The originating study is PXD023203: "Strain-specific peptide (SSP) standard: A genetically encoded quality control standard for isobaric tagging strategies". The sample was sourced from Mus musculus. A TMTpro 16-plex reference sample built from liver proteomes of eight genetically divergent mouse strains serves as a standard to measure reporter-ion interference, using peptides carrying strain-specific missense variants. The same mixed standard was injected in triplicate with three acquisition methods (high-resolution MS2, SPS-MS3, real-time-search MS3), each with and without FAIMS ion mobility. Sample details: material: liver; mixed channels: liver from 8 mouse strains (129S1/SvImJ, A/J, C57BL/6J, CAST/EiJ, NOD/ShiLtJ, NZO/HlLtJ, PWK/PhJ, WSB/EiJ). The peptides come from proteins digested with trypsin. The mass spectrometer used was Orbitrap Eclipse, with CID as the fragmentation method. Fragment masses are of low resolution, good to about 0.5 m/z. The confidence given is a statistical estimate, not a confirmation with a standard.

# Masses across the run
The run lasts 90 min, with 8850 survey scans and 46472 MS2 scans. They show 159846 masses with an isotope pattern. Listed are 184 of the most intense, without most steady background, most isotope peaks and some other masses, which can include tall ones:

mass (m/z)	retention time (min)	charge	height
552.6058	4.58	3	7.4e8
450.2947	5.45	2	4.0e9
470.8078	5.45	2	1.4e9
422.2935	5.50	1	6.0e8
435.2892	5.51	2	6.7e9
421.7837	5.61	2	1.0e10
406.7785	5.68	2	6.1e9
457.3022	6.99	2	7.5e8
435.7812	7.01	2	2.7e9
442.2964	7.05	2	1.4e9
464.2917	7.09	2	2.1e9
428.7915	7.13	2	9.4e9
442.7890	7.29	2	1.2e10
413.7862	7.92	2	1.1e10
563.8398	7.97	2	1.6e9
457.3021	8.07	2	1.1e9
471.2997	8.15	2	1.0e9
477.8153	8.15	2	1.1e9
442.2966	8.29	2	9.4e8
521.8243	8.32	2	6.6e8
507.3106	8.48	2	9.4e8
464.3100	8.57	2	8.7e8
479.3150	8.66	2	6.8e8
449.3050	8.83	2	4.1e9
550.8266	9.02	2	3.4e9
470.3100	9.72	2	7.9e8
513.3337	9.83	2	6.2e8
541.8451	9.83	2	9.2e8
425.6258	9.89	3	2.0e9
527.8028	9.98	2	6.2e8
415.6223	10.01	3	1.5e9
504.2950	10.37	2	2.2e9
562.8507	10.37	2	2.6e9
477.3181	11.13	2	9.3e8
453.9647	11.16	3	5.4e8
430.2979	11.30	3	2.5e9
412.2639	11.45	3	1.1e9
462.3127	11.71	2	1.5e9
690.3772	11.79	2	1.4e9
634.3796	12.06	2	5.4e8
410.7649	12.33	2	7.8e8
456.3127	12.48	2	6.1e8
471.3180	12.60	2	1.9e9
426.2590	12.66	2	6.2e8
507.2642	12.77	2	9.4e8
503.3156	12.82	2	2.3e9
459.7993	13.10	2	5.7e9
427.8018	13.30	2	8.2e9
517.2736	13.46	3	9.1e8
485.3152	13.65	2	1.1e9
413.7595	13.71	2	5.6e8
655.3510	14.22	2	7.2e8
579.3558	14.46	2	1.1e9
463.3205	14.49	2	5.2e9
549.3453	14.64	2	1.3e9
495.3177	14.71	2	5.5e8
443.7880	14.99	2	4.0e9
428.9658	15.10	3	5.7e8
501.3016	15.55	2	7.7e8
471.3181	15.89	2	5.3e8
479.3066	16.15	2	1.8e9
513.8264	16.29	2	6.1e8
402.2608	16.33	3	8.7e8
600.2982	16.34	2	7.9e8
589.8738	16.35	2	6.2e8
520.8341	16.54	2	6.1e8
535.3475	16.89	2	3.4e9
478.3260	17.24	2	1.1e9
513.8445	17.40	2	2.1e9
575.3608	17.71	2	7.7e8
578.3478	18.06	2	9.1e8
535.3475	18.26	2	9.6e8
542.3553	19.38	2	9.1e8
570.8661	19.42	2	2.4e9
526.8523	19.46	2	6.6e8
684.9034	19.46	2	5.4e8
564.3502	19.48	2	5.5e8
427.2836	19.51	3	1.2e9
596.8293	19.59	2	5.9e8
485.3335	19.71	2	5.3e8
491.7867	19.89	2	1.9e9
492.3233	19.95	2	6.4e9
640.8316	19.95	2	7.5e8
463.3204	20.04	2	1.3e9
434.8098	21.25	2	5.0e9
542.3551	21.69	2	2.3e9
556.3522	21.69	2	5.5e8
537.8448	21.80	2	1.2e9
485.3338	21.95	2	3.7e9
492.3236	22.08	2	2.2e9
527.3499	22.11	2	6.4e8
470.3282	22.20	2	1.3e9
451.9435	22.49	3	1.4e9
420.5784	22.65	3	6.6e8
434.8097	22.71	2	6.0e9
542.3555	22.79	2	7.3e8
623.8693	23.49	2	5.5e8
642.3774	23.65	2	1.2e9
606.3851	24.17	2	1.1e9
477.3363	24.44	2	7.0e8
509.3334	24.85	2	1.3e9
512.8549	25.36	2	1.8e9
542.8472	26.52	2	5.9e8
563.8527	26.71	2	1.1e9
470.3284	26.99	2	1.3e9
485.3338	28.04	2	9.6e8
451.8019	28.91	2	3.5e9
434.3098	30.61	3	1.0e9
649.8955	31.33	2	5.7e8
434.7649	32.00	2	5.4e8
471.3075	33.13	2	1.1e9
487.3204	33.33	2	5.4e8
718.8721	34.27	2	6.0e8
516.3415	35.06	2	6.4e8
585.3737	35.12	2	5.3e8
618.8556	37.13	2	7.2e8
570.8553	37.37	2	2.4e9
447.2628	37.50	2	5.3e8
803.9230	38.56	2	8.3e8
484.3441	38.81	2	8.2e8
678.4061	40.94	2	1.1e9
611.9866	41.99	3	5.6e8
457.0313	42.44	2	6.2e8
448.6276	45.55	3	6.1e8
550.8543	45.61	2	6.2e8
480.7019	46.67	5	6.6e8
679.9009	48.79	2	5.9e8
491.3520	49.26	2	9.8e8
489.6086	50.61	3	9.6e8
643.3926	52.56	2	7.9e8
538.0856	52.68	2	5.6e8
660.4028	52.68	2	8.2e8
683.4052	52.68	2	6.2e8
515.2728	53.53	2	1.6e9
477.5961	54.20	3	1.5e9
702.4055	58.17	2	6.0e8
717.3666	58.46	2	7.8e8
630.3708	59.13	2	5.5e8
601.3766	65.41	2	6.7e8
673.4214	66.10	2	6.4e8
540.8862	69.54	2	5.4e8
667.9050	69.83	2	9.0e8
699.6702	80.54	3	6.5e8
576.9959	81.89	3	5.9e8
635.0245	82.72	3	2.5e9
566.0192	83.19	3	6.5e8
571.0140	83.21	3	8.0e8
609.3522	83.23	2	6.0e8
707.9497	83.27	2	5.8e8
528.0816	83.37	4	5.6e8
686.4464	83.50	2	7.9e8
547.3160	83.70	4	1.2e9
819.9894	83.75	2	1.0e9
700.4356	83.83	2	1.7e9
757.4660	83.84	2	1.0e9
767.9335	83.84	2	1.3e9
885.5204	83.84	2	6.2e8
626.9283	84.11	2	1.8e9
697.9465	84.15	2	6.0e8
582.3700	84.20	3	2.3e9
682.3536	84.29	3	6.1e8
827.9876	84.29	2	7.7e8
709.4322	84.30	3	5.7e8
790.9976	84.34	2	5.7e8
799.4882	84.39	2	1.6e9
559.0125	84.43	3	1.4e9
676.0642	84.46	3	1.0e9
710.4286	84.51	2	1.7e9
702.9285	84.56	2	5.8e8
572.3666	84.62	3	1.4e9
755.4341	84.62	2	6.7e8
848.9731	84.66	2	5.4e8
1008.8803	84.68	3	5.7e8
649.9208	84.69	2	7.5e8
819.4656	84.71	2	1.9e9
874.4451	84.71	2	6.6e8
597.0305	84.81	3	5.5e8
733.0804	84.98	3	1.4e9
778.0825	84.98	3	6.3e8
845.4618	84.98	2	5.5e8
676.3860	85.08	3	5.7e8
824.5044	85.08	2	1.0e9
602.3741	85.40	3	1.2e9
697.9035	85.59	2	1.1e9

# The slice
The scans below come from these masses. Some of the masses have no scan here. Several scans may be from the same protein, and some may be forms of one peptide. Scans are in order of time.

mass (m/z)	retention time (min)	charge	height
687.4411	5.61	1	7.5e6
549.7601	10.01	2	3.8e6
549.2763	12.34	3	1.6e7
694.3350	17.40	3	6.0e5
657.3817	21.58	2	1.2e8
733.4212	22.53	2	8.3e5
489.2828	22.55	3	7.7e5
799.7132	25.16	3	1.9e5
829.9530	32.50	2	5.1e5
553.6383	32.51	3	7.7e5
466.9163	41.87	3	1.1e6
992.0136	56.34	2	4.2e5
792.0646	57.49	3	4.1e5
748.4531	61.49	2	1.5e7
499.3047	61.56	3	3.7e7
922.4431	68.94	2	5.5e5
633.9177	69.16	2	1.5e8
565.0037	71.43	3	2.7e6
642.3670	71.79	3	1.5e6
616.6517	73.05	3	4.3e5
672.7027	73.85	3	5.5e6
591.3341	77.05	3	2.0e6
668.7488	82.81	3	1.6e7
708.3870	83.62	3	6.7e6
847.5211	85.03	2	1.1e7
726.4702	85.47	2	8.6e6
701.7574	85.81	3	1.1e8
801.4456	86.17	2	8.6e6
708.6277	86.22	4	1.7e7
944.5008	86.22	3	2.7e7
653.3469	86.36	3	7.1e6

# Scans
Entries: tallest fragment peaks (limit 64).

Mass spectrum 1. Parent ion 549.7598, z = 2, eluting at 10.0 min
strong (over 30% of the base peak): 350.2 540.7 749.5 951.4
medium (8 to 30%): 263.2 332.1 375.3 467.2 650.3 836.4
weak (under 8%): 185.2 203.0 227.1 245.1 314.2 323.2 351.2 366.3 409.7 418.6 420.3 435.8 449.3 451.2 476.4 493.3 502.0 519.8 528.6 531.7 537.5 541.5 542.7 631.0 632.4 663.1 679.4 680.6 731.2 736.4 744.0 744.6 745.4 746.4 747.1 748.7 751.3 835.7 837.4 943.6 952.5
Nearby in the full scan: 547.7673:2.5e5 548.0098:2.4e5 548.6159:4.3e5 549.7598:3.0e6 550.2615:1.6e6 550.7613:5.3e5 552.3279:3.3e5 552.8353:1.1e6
Likeliest peptide: [+304.2071]-DETVSDE (secure)
Source protein: Cytochrome P450 3A13 (Cyp3a13, Q64464)
Fragment assignments: y2 +DE = 263.2, y3 +S = 350.2, y4 +V = 449.3, b1 +[+304.2071]-D = 420.3, b3 +ET = 650.3, b4 +V = 749.5, b5 +S = 836.4, b6 +D = 951.4, y2-H2O = 245.1, y3-H2O = 332.1, p-H2O^2+ = 540.7, y3 isotope = 351.2, b5 isotope = 837.4, b6 isotope = 952.5

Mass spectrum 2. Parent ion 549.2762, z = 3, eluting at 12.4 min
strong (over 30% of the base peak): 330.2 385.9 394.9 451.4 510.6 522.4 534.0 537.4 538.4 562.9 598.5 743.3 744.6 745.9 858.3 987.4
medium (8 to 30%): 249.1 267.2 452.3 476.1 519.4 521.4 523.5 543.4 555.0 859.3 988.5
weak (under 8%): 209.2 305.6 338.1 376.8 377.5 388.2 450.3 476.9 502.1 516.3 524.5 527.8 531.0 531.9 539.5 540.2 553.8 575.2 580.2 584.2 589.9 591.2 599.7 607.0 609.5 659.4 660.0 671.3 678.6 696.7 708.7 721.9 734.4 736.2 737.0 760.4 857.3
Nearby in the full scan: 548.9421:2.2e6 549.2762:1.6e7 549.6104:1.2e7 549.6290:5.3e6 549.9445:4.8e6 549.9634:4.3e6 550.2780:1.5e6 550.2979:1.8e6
Likeliest peptide: [+304.2071]-C[+57.0215]S[+27.9949]YDEHAK[+304.2071] (probable)
Source protein: Albumin (Alb, P07724)
Fragment assignments: y1 +K[+304.2071] = 451.4, y2 +A = 522.4, y3 +H = 659.4, y3^2+ = 330.2, y4^2+ +E = 394.9, y6^2+ +YD = 534.0, y7^2+ +S[+27.9949] = 591.2, b2 +[+304.2071]-C[+57.0215]S[+27.9949] = 580.2, b3 +Y = 743.3, b4 +D = 858.3, b5 +E = 987.4, b6^2+ +H = 562.9, b7^2+ +A = 598.5, p-H2O^3+ = 543.4, y2 isotope = 523.5, b4 isotope = 859.3, b5 isotope = 988.5

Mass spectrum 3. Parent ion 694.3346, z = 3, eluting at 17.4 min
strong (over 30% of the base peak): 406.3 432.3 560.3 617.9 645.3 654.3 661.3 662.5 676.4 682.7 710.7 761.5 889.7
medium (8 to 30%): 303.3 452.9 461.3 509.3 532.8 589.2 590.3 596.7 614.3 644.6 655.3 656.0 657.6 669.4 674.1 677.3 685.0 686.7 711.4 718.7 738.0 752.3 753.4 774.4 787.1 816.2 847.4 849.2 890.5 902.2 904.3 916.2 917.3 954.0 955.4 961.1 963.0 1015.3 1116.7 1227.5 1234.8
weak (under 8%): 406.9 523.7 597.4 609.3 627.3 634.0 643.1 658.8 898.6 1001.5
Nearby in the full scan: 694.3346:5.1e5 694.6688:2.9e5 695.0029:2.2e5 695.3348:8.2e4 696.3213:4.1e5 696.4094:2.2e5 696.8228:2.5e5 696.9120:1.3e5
Likeliest peptide: [+304.2071]-TPSQEGC[+57.0215]QDLTQEQR (secure)
Source protein: Peroxisomal ATPase PEX1 (Pex1, Q5BL07)
Fragment assignments: y2 +QR = 303.3, y3 +E = 432.3, y4 +Q = 560.3, y5 +T = 661.3, y6 +L = 774.4, y8^2+ +QD = 509.3, y9^2+ +C[+57.0215] = 589.2, y10^2+ +G = 617.9, y11^2+ +E = 682.7, b1 +[+304.2071]-T = 406.3, b3 +PS = 590.3, b5 +QE = 847.4, b7^2+ +GC[+57.0215] = 532.8, b8^2+ +Q = 596.7, b9^2+ +D = 654.3, b10^2+ +L = 710.7, b11^2+ +T = 761.5, b14^2+ +QEQ = 954.0, b7-H2O^2+ = 523.7, b9-H2O^2+ = 645.3, b11-H2O^2+ = 752.3, y7 or b13^2+ = 889.7

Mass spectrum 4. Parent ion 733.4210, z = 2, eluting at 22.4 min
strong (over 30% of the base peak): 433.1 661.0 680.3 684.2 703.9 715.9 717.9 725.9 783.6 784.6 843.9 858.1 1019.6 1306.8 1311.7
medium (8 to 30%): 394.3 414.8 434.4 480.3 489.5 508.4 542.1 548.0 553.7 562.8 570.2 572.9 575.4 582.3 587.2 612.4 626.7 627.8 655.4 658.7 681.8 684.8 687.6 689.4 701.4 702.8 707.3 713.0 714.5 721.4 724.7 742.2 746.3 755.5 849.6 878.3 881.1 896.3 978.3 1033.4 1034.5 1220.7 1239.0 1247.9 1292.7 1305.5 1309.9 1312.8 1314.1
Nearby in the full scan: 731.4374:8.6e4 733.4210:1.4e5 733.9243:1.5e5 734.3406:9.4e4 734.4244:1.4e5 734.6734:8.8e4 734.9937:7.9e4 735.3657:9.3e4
Likeliest peptide: [+304.2071]-QHLPVFQHR (probable)
Source protein: Deaminated glutathione amidase (Nit1, Q8VDK1)
Fragment assignments: y4 = 587.2, y6 +PV = 783.6, y7 +L = 896.3, y8 +H = 1033.4, b1 +[+304.2071]-Q = 433.1, b2 +H = 570.2, a2 = 542.1, a3 = 655.4

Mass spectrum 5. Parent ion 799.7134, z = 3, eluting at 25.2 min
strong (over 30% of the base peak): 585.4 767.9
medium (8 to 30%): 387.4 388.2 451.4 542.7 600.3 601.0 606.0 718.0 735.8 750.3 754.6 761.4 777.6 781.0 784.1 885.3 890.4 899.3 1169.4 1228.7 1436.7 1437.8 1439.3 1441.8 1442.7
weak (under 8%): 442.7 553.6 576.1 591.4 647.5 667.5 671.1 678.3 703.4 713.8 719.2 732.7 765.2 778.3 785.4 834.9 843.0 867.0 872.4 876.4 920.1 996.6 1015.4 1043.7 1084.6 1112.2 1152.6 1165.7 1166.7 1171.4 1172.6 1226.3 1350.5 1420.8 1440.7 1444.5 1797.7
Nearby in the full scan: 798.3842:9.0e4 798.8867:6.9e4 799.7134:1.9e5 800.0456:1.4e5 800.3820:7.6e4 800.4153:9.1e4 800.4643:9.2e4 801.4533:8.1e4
Likeliest peptide: [+304.2071]-PAPDAQAESGPGDGGGEPDGGVR (probable)
Source protein: La-related protein 1 (Larp1, Q6ZQ58)
Fragment assignments: y4 = 388.2, y6 +PD = 600.3, y11 = 1015.4, y13 +PG = 1169.4, y13^2+ = 585.4, b8 = 1084.6, b8^2+ = 542.7, b9 +S = 1171.4, b10 +G = 1228.7, b14^2+ = 777.6, b16^2+ +GG = 834.9, b17 +E = 1797.7, b17^2+ = 899.3, b22^2+ = 1112.2, b17-H2O^2+ = 890.4, b19-H2O^2+ = 996.6

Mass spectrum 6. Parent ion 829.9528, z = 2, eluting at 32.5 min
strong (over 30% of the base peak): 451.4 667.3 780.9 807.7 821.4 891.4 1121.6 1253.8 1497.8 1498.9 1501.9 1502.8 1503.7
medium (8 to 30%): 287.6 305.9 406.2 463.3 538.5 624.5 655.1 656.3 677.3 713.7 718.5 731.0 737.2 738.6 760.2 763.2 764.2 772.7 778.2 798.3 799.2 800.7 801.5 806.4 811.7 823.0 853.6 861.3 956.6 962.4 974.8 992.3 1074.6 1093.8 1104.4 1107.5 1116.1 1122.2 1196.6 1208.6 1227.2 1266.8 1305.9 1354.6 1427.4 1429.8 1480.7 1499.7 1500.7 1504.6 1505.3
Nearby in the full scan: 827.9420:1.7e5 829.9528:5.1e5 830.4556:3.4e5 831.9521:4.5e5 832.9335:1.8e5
Likeliest peptide: [+304.2071]-TGQNTWESK[+304.2071] (secure)
Source protein: Protein-L-isoaspartate O-methyltransferase domain-containing protein 1 (Pcmtd1, P59913)
Fragment assignments: y1 +K[+304.2071] = 451.4, y2 +S = 538.5, y3 +E = 667.3, y4 +W = 853.6, y7 +QNT = 1196.6, y8 +G = 1253.8, b1 +[+304.2071]-T = 406.2, b2 +G = 463.3, b5 +QNT = 806.4, b7 +WE = 1121.6, b8 +S = 1208.6, p-H2O^2+ = 821.4

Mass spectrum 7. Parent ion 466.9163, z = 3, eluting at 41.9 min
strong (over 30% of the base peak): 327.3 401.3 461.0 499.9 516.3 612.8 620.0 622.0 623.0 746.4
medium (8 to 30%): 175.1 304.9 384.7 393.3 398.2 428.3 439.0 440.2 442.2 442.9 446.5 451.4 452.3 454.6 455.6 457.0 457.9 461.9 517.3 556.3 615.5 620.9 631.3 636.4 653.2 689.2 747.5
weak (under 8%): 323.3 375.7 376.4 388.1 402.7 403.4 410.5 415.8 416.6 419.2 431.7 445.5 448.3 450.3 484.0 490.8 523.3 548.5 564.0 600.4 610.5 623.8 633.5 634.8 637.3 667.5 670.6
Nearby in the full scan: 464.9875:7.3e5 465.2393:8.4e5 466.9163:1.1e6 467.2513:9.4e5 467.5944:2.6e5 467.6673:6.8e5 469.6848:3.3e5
Likeliest peptide: [+304.2071]-YYDHDLLR (secure)
Source protein: Solute carrier organic anion transporter family member 2B1 (Slco2b1, Q8BXB6)
Fragment assignments: y1 +R = 175.1, y3 +LL = 401.3, y4 +D = 516.3, y5 +H = 653.2, y5^2+ = 327.3, y6^2+ +D = 384.7, b2 +[+304.2071]-YY = 631.3, b3 +D = 746.4, b4^2+ +H = 442.2, b5^2+ +D = 499.9, b6^2+ +L = 556.3, b7^2+ +L = 612.8, a1 = 440.2, p-H2O^3+ = 461.0, y4 isotope = 517.3, b3 isotope = 747.5

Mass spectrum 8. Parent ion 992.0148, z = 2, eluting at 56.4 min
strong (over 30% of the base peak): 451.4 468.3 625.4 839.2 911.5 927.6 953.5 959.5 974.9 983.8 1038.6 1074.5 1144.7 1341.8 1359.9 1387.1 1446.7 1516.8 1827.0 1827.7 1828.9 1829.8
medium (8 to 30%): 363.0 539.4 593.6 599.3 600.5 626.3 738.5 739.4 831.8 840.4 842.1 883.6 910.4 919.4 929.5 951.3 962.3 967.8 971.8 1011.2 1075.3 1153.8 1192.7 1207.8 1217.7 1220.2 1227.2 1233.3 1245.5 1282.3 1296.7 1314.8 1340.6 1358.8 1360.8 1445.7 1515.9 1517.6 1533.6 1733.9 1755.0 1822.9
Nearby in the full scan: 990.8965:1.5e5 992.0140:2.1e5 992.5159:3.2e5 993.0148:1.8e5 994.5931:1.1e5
Likeliest peptide: [+304.2071]-YMCENQATISSK[+304.2071] (secure)
Source protein: Albumin (Alb, P07724)
Fragment assignments: y1 +K[+304.2071] = 451.4, y3 +SS = 625.4, y4 +I = 738.5, y6 +AT = 910.4, y7 +Q = 1038.6, y11 = 1515.9, b1 +[+304.2071]-Y = 468.3, b2 +M = 599.3, b8 = 1245.5, b10 +IS = 1445.7, b9-H2O = 1340.6, y3 isotope = 626.3

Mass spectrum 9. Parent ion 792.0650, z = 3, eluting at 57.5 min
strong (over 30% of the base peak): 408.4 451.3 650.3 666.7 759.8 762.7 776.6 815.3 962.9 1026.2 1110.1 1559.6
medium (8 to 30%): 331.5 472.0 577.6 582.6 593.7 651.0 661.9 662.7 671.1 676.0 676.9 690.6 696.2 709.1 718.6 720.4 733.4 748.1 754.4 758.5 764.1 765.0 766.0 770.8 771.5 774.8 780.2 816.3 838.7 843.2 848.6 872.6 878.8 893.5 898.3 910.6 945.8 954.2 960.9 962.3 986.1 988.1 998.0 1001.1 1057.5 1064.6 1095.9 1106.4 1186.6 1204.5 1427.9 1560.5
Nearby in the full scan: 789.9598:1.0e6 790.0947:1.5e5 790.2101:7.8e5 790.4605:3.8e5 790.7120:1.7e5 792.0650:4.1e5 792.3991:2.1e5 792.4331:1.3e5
Likeliest peptide: [+304.2071]-SQS[+79.9663]GEDESLNQPGPIK[+304.2071] (favoured); or [+304.2071]-S[+79.9663]QSGEDESLNQPGPIK[+304.2071] (outside chance); or [+304.2071]-SQSGEDES[+79.9663]LNQPGPIK[+304.2071] (outside chance)
Too few site-determining ions to place the modification firmly.
Source protein: Peroxisomal ATPase PEX1 (Pex1, Q5BL07)
Fragment assignments, assuming the first: y1 +K[+304.2071] = 451.3, y4 +GPI = 718.6, y5 +P = 815.3, y5^2+ = 408.4, y7 +NQ = 1057.5, b8 = 1204.5, b11 +LNQ = 1559.6, b15^2+ = 962.9, b8-H3PO4 = 1106.4, b8-H2O^2+ = 593.7, b9-H2O^2+ = 650.3, b11-H2O^2+ = 771.5, b13-H2O^2+ = 848.6, b11^2+ or b12-H3PO4^2+ = 780.2, p-H3PO4^3+ = 759.8, y5 isotope = 816.3, b11 isotope = 1560.5

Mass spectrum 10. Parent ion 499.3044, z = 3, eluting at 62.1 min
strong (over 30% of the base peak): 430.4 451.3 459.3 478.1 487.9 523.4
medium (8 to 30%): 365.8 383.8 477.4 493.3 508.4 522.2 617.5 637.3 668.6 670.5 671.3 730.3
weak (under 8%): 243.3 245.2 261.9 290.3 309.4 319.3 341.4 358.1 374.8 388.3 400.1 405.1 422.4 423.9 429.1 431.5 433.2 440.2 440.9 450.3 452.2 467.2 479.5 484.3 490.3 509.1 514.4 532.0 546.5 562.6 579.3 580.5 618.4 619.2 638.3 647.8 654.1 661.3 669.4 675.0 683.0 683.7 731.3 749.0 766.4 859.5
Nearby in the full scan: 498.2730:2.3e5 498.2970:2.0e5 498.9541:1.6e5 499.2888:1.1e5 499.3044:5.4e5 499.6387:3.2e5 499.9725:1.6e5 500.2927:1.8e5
Likeliest peptide: [+304.2071]-QLALEDAK[+304.2071] (secure)
Source protein: La-related protein 1 (Larp1, Q6ZQ58)
Fragment assignments: y1 +K[+304.2071] = 451.3, y2 +A = 522.2, y3 +D = 637.3, y4 +E = 766.4, y4^2+ = 383.8, y5^2+ +L = 440.2, b3 +[+304.2071]-QLA = 617.5, b4 +L = 730.3, b4^2+ = 365.8, b5 +E = 859.5, b5^2+ = 430.4, b6^2+ +D = 487.9, b7^2+ +A = 523.4, y3-H2O = 619.2, p-H2O^3+ = 493.3, y1 isotope = 452.2, b3 isotope = 618.4, y3 isotope = 638.3, b4 isotope = 731.3

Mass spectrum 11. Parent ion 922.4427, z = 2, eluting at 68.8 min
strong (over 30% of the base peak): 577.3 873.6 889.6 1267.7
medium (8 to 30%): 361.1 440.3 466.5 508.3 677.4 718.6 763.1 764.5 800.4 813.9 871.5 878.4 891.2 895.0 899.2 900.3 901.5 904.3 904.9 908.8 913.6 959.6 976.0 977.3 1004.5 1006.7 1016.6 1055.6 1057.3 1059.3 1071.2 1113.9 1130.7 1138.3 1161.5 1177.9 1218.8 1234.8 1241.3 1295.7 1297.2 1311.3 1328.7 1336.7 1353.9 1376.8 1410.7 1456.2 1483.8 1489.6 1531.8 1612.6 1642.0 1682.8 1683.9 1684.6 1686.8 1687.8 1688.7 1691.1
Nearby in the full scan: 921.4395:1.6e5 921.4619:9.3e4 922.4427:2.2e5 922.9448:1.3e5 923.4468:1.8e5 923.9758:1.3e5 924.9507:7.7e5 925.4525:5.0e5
Likeliest peptide: [+304.2071]-EVSFQAT[+27.9949]GDSEWR (outside chance)
Source protein: Complement component 1 Q subcomponent-binding protein, mitochondrial (C1qbp, O35658), if the peptide is right
Fragment assignments: y2 +WR = 361.1, y4 +SE = 577.3, y7 +T[+27.9949]GD = 878.4, y12 = 1410.7, b9 = 1267.7, b11 +SE = 1483.8, b10-H2O = 1336.7, p-H2O^2+ = 913.6

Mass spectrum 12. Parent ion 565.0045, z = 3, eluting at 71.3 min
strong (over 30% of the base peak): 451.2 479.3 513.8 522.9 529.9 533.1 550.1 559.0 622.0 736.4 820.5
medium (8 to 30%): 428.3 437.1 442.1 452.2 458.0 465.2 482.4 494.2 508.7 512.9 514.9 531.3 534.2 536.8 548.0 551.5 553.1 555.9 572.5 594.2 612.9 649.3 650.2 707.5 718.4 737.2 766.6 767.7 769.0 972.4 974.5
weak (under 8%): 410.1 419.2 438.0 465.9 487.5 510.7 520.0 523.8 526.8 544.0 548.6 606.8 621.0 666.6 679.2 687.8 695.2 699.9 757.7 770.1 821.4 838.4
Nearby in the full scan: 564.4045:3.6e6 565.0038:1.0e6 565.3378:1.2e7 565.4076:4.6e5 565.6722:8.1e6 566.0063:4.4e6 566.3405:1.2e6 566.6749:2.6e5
Likeliest peptide: [+304.2071]-C[+57.0215]EILHSVVK[+304.2071] (secure)
Source protein: Peroxisomal ATPase PEX1 (Pex1, Q5BL07)
Fragment assignments: y1 +K[+304.2071] = 451.2, y3 +VV = 649.3, y4 +S = 736.4, y6^2+ +LH = 494.2, b1 +[+304.2071]-C[+57.0215] = 465.2, b2 +E = 594.2, b3 +I = 707.5, b4 +L = 820.5, b5^2+ +H = 479.3, b6^2+ +S = 522.9, b7^2+ +V = 572.5, b8^2+ +V = 622.0, b6-H2O^2+ = 513.8, b8-H2O^2+ = 612.9, a3 = 679.2, a1 or y5^2+ = 437.1, y2 or y7^2+ = 550.1, p-H2O^3+ = 559.0, y1 isotope = 452.2, y3 isotope = 650.2, y4 isotope = 737.2, b4 isotope = 821.4

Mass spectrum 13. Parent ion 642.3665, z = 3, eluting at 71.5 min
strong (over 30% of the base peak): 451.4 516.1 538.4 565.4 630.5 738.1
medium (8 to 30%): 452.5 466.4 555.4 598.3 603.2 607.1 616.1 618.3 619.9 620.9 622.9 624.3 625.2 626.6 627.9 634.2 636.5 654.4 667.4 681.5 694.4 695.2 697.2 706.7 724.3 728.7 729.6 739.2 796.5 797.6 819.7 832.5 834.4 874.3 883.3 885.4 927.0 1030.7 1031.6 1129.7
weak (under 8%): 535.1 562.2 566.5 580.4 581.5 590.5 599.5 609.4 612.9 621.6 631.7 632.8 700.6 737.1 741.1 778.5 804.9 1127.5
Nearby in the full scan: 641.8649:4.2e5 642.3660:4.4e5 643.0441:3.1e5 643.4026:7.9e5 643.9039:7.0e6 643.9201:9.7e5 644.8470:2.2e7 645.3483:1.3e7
Likeliest peptide: [+304.2071]-VADGGGIGVVEESK[+304.2071] (secure)
Source protein: Prostaglandin reductase 2 (Ptgr2, Q8VDQ1)
Fragment assignments: y1 +K[+304.2071] = 451.4, y2 +S = 538.4, y3 +E = 667.4, y4 +E = 796.5, b3 +[+304.2071]-VAD = 590.5, b8^2+ = 466.4, b9 +V = 1030.7, b9^2+ = 516.1, b10 +V = 1129.7, b10^2+ = 565.4, b12^2+ +EE = 694.4, b13^2+ +S = 738.1, y4-H2O = 778.5, p-H2O^3+ = 636.5, y1 isotope = 452.5, b9 isotope = 1031.6

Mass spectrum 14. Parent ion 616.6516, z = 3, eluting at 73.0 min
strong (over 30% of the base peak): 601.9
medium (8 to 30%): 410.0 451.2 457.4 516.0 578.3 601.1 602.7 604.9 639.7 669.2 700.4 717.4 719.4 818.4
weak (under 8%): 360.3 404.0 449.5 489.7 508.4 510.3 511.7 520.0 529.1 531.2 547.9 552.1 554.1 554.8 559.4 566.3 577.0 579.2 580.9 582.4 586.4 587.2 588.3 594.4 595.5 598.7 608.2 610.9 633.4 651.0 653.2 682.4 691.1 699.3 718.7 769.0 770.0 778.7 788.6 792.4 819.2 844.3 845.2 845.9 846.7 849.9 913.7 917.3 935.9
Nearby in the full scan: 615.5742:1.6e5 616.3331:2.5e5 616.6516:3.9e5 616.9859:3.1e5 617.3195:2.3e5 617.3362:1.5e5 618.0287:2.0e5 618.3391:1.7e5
Likeliest peptide: [+304.2071]-PADMVIEAYGHGQR (secure)
Source protein: Pyridoxal phosphate homeostasis protein (Plpbp, Q9Z2Y8)
Fragment assignments: y6 = 717.4, y9^2+ +IEA = 516.0, b3 +[+304.2071]-PAD = 588.3, b4 +M = 719.4, b5 +V = 818.4, b5^2+ = 410.0, y6-NH3 = 700.4, b5 isotope = 819.2

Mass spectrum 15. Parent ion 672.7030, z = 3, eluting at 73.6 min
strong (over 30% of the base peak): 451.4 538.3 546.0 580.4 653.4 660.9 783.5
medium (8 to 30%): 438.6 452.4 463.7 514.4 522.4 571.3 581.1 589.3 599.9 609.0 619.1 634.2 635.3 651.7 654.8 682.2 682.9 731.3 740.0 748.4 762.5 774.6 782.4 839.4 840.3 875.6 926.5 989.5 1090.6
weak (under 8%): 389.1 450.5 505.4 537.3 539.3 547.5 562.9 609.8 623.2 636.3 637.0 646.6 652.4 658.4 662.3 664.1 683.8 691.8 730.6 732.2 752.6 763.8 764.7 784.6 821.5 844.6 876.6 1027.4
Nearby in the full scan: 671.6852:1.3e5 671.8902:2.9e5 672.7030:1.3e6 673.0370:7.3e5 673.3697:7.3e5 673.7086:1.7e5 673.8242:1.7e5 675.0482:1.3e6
Likeliest peptide: [+304.2071]-VMVQINTSGEDSK[+304.2071] (secure)
Source protein: Pyridoxal phosphate homeostasis protein (Plpbp, Q9Z2Y8)
Fragment assignments: y1 +K[+304.2071] = 451.4, y2 +S = 538.3, y3 +D = 653.4, y4 +E = 782.4, y5 +G = 839.4, y6 +S = 926.5, y6^2+ = 463.7, y7^2+ +T = 514.4, y8^2+ +N = 571.3, y10^2+ +QI = 691.8, b4 = 762.5, b5 +I = 875.6, b6 +N = 989.5, b7 +T = 1090.6, b7^2+ = 546.0, b8^2+ +S = 589.3, b11^2+ +GED = 740.0, b12^2+ +S = 783.5, b8-H2O^2+ = 580.4, b9-H2O^2+ = 609.0, b12-H2O^2+ = 774.6, y1 isotope = 452.4, y2 isotope = 539.3, y5 isotope = 840.3, b5 isotope = 876.6

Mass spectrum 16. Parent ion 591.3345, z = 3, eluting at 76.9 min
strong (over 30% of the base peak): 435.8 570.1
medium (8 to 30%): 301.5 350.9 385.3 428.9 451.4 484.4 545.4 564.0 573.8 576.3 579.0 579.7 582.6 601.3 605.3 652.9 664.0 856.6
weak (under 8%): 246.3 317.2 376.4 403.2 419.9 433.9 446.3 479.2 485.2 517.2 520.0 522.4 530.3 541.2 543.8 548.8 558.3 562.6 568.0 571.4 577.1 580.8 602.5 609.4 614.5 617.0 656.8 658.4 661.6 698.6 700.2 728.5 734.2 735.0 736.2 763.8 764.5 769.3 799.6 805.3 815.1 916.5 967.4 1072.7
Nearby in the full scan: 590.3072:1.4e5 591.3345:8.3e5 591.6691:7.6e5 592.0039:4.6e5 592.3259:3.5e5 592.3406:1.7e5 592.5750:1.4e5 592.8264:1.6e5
Likeliest peptide: [+304.2071]-APQVS[+27.9949]TPTLVEAAR (favoured); or [+304.2071]-APQVST[+27.9949]PTLVEAAR (outside chance)
Too few site-determining ions to place the modification firmly.
Source protein: Albumin (Alb, P07724)
Fragment assignments, assuming the first: y2 +AR = 246.3, y3 +A = 317.2, y4 +E = 446.3, y5 +V = 545.4, y6 +L = 658.4, y8 +PT = 856.6, y8^2+ = 428.9, y10 +S[+27.9949]T = 1072.7, b1 +[+304.2071]-A = 376.4, b3 +PQ = 601.3, b3^2+ = 301.5, b4^2+ +V = 350.9, b6 +S[+27.9949]T = 916.5, b9^2+ +PTL = 614.5, b10^2+ +V = 664.0, b13^2+ +EAA = 799.6, b9-H2O^2+ = 605.3, b3 isotope = 602.5

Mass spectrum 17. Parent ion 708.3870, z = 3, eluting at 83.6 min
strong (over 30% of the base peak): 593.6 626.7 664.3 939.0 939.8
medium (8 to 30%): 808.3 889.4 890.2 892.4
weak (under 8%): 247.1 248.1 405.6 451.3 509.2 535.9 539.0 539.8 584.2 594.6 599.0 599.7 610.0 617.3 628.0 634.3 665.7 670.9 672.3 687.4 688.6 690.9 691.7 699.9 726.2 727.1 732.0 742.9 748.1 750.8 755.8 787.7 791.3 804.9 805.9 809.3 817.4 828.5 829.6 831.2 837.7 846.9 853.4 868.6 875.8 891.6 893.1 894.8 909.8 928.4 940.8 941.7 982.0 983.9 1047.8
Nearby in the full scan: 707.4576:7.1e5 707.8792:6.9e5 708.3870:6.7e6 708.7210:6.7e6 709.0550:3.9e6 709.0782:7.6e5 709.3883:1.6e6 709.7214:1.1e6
Likeliest peptide: [+304.2071]-GHEVTVLRPSAYYVLD (secure)
Source protein: UDP-glucuronosyltransferase 2B17 (Ugt2b17, P17717)
Fragment assignments: y2 +LD = 247.1, y4 +YV = 509.2, b5 = 828.5, b12^2+ = 808.3, b13^2+ +Y = 889.4, b13^3+ = 593.6, b14^2+ +V = 939.0, b14^3+ = 626.7, b15^3+ +L = 664.3

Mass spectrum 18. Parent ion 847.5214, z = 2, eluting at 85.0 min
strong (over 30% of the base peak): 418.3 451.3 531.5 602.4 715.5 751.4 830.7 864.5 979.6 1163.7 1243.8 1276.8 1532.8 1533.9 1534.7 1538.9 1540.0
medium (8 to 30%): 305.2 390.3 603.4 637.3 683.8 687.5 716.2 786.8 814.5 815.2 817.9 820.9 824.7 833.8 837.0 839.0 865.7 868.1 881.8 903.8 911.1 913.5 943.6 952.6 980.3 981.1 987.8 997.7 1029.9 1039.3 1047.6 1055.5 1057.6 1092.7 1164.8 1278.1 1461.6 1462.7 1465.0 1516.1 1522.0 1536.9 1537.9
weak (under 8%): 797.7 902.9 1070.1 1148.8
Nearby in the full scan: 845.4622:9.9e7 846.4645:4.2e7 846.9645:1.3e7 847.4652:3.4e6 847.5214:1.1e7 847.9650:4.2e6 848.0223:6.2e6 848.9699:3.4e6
Likeliest peptide: [+304.2071]-IIAIDINGEK[+304.2071] (secure)
Source protein: All-trans-retinol dehydrogenase [NAD(+)] ADH4 (Adh4, Q9QYY9)
Fragment assignments: y1 +K[+304.2071] = 451.3, y3 +GE = 637.3, y4 +N = 751.4, y5 +I = 864.5, y6 +D = 979.6, y7 +I = 1092.7, y8 +A = 1163.7, y9 +I = 1276.8, b1 +[+304.2071]-I = 418.3, b2 +I = 531.5, b3 +A = 602.4, b4 +I = 715.5, b5 +D = 830.7, b6 +I = 943.6, b7 +N = 1057.6, b9 +GE = 1243.8, a1 = 390.3, a4 = 687.5, b3 isotope = 603.4, y8 isotope = 1164.8

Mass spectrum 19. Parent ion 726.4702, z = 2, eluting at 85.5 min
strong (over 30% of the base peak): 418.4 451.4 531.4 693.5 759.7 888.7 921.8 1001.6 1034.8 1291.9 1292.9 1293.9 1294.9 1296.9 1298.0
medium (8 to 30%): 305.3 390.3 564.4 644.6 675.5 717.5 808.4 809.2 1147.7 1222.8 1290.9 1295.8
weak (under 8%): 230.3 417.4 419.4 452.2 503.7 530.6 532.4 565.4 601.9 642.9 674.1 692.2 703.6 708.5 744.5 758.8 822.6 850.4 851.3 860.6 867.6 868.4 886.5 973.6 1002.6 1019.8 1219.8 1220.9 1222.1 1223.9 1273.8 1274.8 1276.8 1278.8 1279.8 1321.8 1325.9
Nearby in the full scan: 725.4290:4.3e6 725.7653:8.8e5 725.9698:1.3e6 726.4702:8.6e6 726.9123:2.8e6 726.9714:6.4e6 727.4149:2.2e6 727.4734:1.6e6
Likeliest peptide: [+304.2071]-IILDELK[+304.2071] (secure)
Source protein: a variant or close relative of UDP-glucuronosyltransferase 2B17 (Ugt2b17, P17717)
Fragment assignments: y1 +K[+304.2071] = 451.4, y2 +L = 564.4, y3 +E = 693.5, y4 +D = 808.4, y5 +L = 921.8, y6 +I = 1034.8, b1 +[+304.2071]-I = 418.4, b2 +I = 531.4, b3 +L = 644.6, b4 +D = 759.7, b5 +E = 888.7, b6 +L = 1001.6, y3-H2O = 675.5, a1 = 390.3, a5 = 860.6, p-H2O^2+ = 717.5, b1 isotope = 419.4, y1 isotope = 452.2, b2 isotope = 532.4, y2 isotope = 565.4, y4 isotope = 809.2, b6 isotope = 1002.6

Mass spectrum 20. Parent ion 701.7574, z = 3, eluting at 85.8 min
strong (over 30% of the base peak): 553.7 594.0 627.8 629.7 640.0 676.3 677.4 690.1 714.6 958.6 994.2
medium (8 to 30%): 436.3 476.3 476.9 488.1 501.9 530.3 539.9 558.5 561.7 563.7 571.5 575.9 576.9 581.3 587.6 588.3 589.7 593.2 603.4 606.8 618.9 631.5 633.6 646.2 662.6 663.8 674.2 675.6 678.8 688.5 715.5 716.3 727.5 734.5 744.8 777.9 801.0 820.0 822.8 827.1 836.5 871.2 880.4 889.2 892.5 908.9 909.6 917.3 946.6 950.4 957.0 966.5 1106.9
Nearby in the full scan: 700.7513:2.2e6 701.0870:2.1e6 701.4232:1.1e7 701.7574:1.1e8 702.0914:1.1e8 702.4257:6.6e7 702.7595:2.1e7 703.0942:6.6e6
Likeliest peptide: [+304.2071]-ANAIAWALAQIPQK[+304.2071] (probable)
Source protein: UDP-glucuronosyltransferase 2B17 (Ugt2b17, P17717)
Fragment assignments: y3 +PQK[+304.2071] = 676.3, b7^2+ = 501.9, b8^2+ +L = 558.5, b9^2+ +A = 594.0, b11^2+ +QI = 714.6, b13^2+ +PQ = 827.1

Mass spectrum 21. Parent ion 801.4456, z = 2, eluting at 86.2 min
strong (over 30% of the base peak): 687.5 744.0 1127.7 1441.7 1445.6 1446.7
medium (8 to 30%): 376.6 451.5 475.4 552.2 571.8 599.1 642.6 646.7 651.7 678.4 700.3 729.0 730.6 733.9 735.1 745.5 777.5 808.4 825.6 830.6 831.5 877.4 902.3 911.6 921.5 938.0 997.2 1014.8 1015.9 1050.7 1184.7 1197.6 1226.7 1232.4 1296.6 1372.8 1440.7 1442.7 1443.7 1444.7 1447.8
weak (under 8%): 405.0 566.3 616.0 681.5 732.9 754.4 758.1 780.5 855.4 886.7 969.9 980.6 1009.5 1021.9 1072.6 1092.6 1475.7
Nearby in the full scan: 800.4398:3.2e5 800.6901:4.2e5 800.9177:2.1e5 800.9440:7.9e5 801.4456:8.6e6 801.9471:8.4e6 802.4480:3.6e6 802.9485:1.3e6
Likeliest peptide: [+304.2071]-AVFWIEFVMR (probable)
Source protein: UDP-glucuronosyltransferase 2B17 (Ugt2b17, P17717) (or a close relative)
Fragment assignments: y4 = 552.2, y5 +E = 681.5, y7 +WI = 980.6, y8 +F = 1127.7, y9 +V = 1226.7, b2 +[+304.2071]-AV = 475.4, b4 +FW = 808.4, b5 +I = 921.5, b6 +E = 1050.7, b7 +F = 1197.6, b8 +V = 1296.6, y6-NH3 = 777.5, a4 = 780.5

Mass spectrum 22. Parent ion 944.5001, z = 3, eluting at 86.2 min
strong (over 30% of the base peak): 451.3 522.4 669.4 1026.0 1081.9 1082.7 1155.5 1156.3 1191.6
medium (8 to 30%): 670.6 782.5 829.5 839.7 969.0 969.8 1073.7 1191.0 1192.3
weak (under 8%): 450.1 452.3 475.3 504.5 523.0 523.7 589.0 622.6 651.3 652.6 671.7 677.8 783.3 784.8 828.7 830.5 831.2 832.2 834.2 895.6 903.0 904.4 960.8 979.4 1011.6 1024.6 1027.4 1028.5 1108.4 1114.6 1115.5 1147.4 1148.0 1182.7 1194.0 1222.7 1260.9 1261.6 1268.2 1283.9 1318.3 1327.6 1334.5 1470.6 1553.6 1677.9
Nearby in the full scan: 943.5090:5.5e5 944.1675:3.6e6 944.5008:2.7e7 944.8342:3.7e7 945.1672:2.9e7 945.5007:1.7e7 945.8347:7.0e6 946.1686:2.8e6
Likeliest peptide: [+304.2071]-FETFPTSFSNDVMEIIFAK[+304.2071] (secure)
Source protein: a variant or close relative of UDP-glucuronosyltransferase 2B17 (Ugt2b17, P17717)
Fragment assignments: y1 +K[+304.2071] = 451.3, y2 +A = 522.4, y3 +F = 669.4, y4 +I = 782.5, y5 +I = 895.6, y6 +E = 1024.6, y13^2+ = 903.0, b1 +[+304.2071]-F = 452.3, b4 +ETF = 829.5, b6 +PT = 1027.4, b7 +S = 1114.6, b8 +F = 1261.6, b13^2+ = 904.4, b14^2+ +E = 969.0, b15^2+ +I = 1026.0, b16^2+ +I = 1081.9, b17^2+ or y7 = 1155.5, b18^2+ or y18^2+ = 1191.0, y3 isotope = 670.6, y4 isotope = 783.3, b4 isotope = 830.5, b6 isotope = 1028.5, b7 isotope = 1115.5

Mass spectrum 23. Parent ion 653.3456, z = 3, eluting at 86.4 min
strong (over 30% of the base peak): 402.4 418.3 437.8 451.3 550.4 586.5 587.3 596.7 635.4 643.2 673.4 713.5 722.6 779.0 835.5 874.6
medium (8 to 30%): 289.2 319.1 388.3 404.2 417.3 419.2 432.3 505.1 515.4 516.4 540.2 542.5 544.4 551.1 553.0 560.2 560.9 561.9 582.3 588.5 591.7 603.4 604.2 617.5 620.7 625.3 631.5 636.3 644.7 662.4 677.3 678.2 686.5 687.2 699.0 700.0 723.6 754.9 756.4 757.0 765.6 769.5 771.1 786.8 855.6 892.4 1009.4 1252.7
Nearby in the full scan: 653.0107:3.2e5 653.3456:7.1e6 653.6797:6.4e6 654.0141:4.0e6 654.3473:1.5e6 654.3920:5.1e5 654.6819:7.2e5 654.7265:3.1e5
Likeliest peptide: [+304.2071]-LPC[+47.9847]VEDYLSAILNR (favoured)
Source protein: Albumin (Alb, P07724), if the peptide is right
Fragment assignments: y2 +NR = 289.2, y3 +L = 402.4, y5 +AI = 586.5, y6 +S = 673.4, y13^2+ = 771.1, b1 +[+304.2071]-L = 418.3, b6 = 1009.4, b8^2+ +YL = 643.2, b9^2+ +S = 687.2, b11^2+ +AI = 779.0, b12^2+ +L = 835.5, y7-NH3 = 769.5, y4 or b2 = 515.4, b10-H2O^2+ or y12-H2O^2+ = 713.5, b10^2+ or y12^2+ = 722.6, b1 isotope = 419.2

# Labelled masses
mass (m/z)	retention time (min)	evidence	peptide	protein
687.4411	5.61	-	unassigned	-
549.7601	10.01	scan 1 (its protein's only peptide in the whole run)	[+304.2071]-DETVSDE	Cyp3a13 (rests on one peptide)
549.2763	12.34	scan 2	[+304.2071]-C[+57.0215]S[+27.9949]YDEHAK[+304.2071]	Alb
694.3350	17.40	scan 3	[+304.2071]-TPSQEGC[+57.0215]QDLTQEQR	Pex1
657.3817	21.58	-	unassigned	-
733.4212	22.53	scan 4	[+304.2071]-QHLPVFQHR	Nit1
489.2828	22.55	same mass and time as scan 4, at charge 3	[+304.2071]-QHLPVFQHR	Nit1
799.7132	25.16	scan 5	[+304.2071]-PAPDAQAESGPGDGGGEPDGGVR	Larp1
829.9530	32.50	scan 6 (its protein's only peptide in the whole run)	[+304.2071]-TGQNTWESK[+304.2071]	Pcmtd1 (rests on one peptide)
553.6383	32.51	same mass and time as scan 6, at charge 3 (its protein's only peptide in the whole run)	[+304.2071]-TGQNTWESK[+304.2071]	Pcmtd1 (rests on one peptide)
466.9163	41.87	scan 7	[+304.2071]-YYDHDLLR	Slco2b1
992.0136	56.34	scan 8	[+304.2071]-YMCENQATISSK[+304.2071]	Alb
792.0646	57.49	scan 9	[+304.2071]-SQS[+79.9663]GEDESLNQPGPIK[+304.2071] (site uncertain)	Pex1
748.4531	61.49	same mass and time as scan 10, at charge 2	[+304.2071]-QLALEDAK[+304.2071]	Larp1
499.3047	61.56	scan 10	[+304.2071]-QLALEDAK[+304.2071]	Larp1
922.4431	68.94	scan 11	[+304.2071]-EVSFQAT[+27.9949]GDSEWR (only a guess)	C1qbp, if the peptide is right
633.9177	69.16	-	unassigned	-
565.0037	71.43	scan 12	[+304.2071]-C[+57.0215]EILHSVVK[+304.2071]	Pex1
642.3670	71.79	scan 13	[+304.2071]-VADGGGIGVVEESK[+304.2071]	Ptgr2
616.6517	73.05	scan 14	[+304.2071]-PADMVIEAYGHGQR	Plpbp
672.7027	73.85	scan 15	[+304.2071]-VMVQINTSGEDSK[+304.2071]	Plpbp
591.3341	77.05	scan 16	[+304.2071]-APQVS[+27.9949]TPTLVEAAR (site uncertain)	Alb
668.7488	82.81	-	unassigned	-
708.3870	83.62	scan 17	[+304.2071]-GHEVTVLRPSAYYVLD	Ugt2b17
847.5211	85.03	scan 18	[+304.2071]-IIAIDINGEK[+304.2071]	Adh4
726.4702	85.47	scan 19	[+304.2071]-IILDELK[+304.2071]	a variant or close relative of Ugt2b17
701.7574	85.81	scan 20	[+304.2071]-ANAIAWALAQIPQK[+304.2071]	Ugt2b17
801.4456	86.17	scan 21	[+304.2071]-AVFWIEFVMR	Ugt2b17 (or a close relative)
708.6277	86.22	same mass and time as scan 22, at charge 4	[+304.2071]-FETFPTSFSNDVMEIIFAK[+304.2071]	a variant or close relative of Ugt2b17
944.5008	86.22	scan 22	[+304.2071]-FETFPTSFSNDVMEIIFAK[+304.2071]	a variant or close relative of Ugt2b17
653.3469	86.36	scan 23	[+304.2071]-LPC[+47.9847]VEDYLSAILNR (uncertain)	Alb, if the peptide is right

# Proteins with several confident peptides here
- Scans 2, 8 and 16: 3 peptides of Albumin (Alb, P07724). These scans cover residues 58-65, 287-298 and 439-452 of its 608 residues. Scan 23 may belong here too.
- Scans 3, 9 and 12: 3 peptides of Peroxisomal ATPase PEX1 (Pex1, Q5BL07). These scans cover residues 747-755, 1180-1194 and 1210-1225 of its 1284 residues.
- Scans 5 and 10: 2 peptides of La-related protein 1 (Larp1, Q6ZQ58). These scans cover residues 28-50 and 914-921 of its 1072 residues.
- Scans 14 and 15: 2 peptides of Pyridoxal phosphate homeostasis protein (Plpbp, Q9Z2Y8). These scans cover residues 50-63 and 141-153 of its 274 residues.
- Scans 17, 19, 20, 21 and 22: 5 peptides of UDP-glucuronosyltransferase 2B17 (Ugt2b17, P17717) or of its close relatives.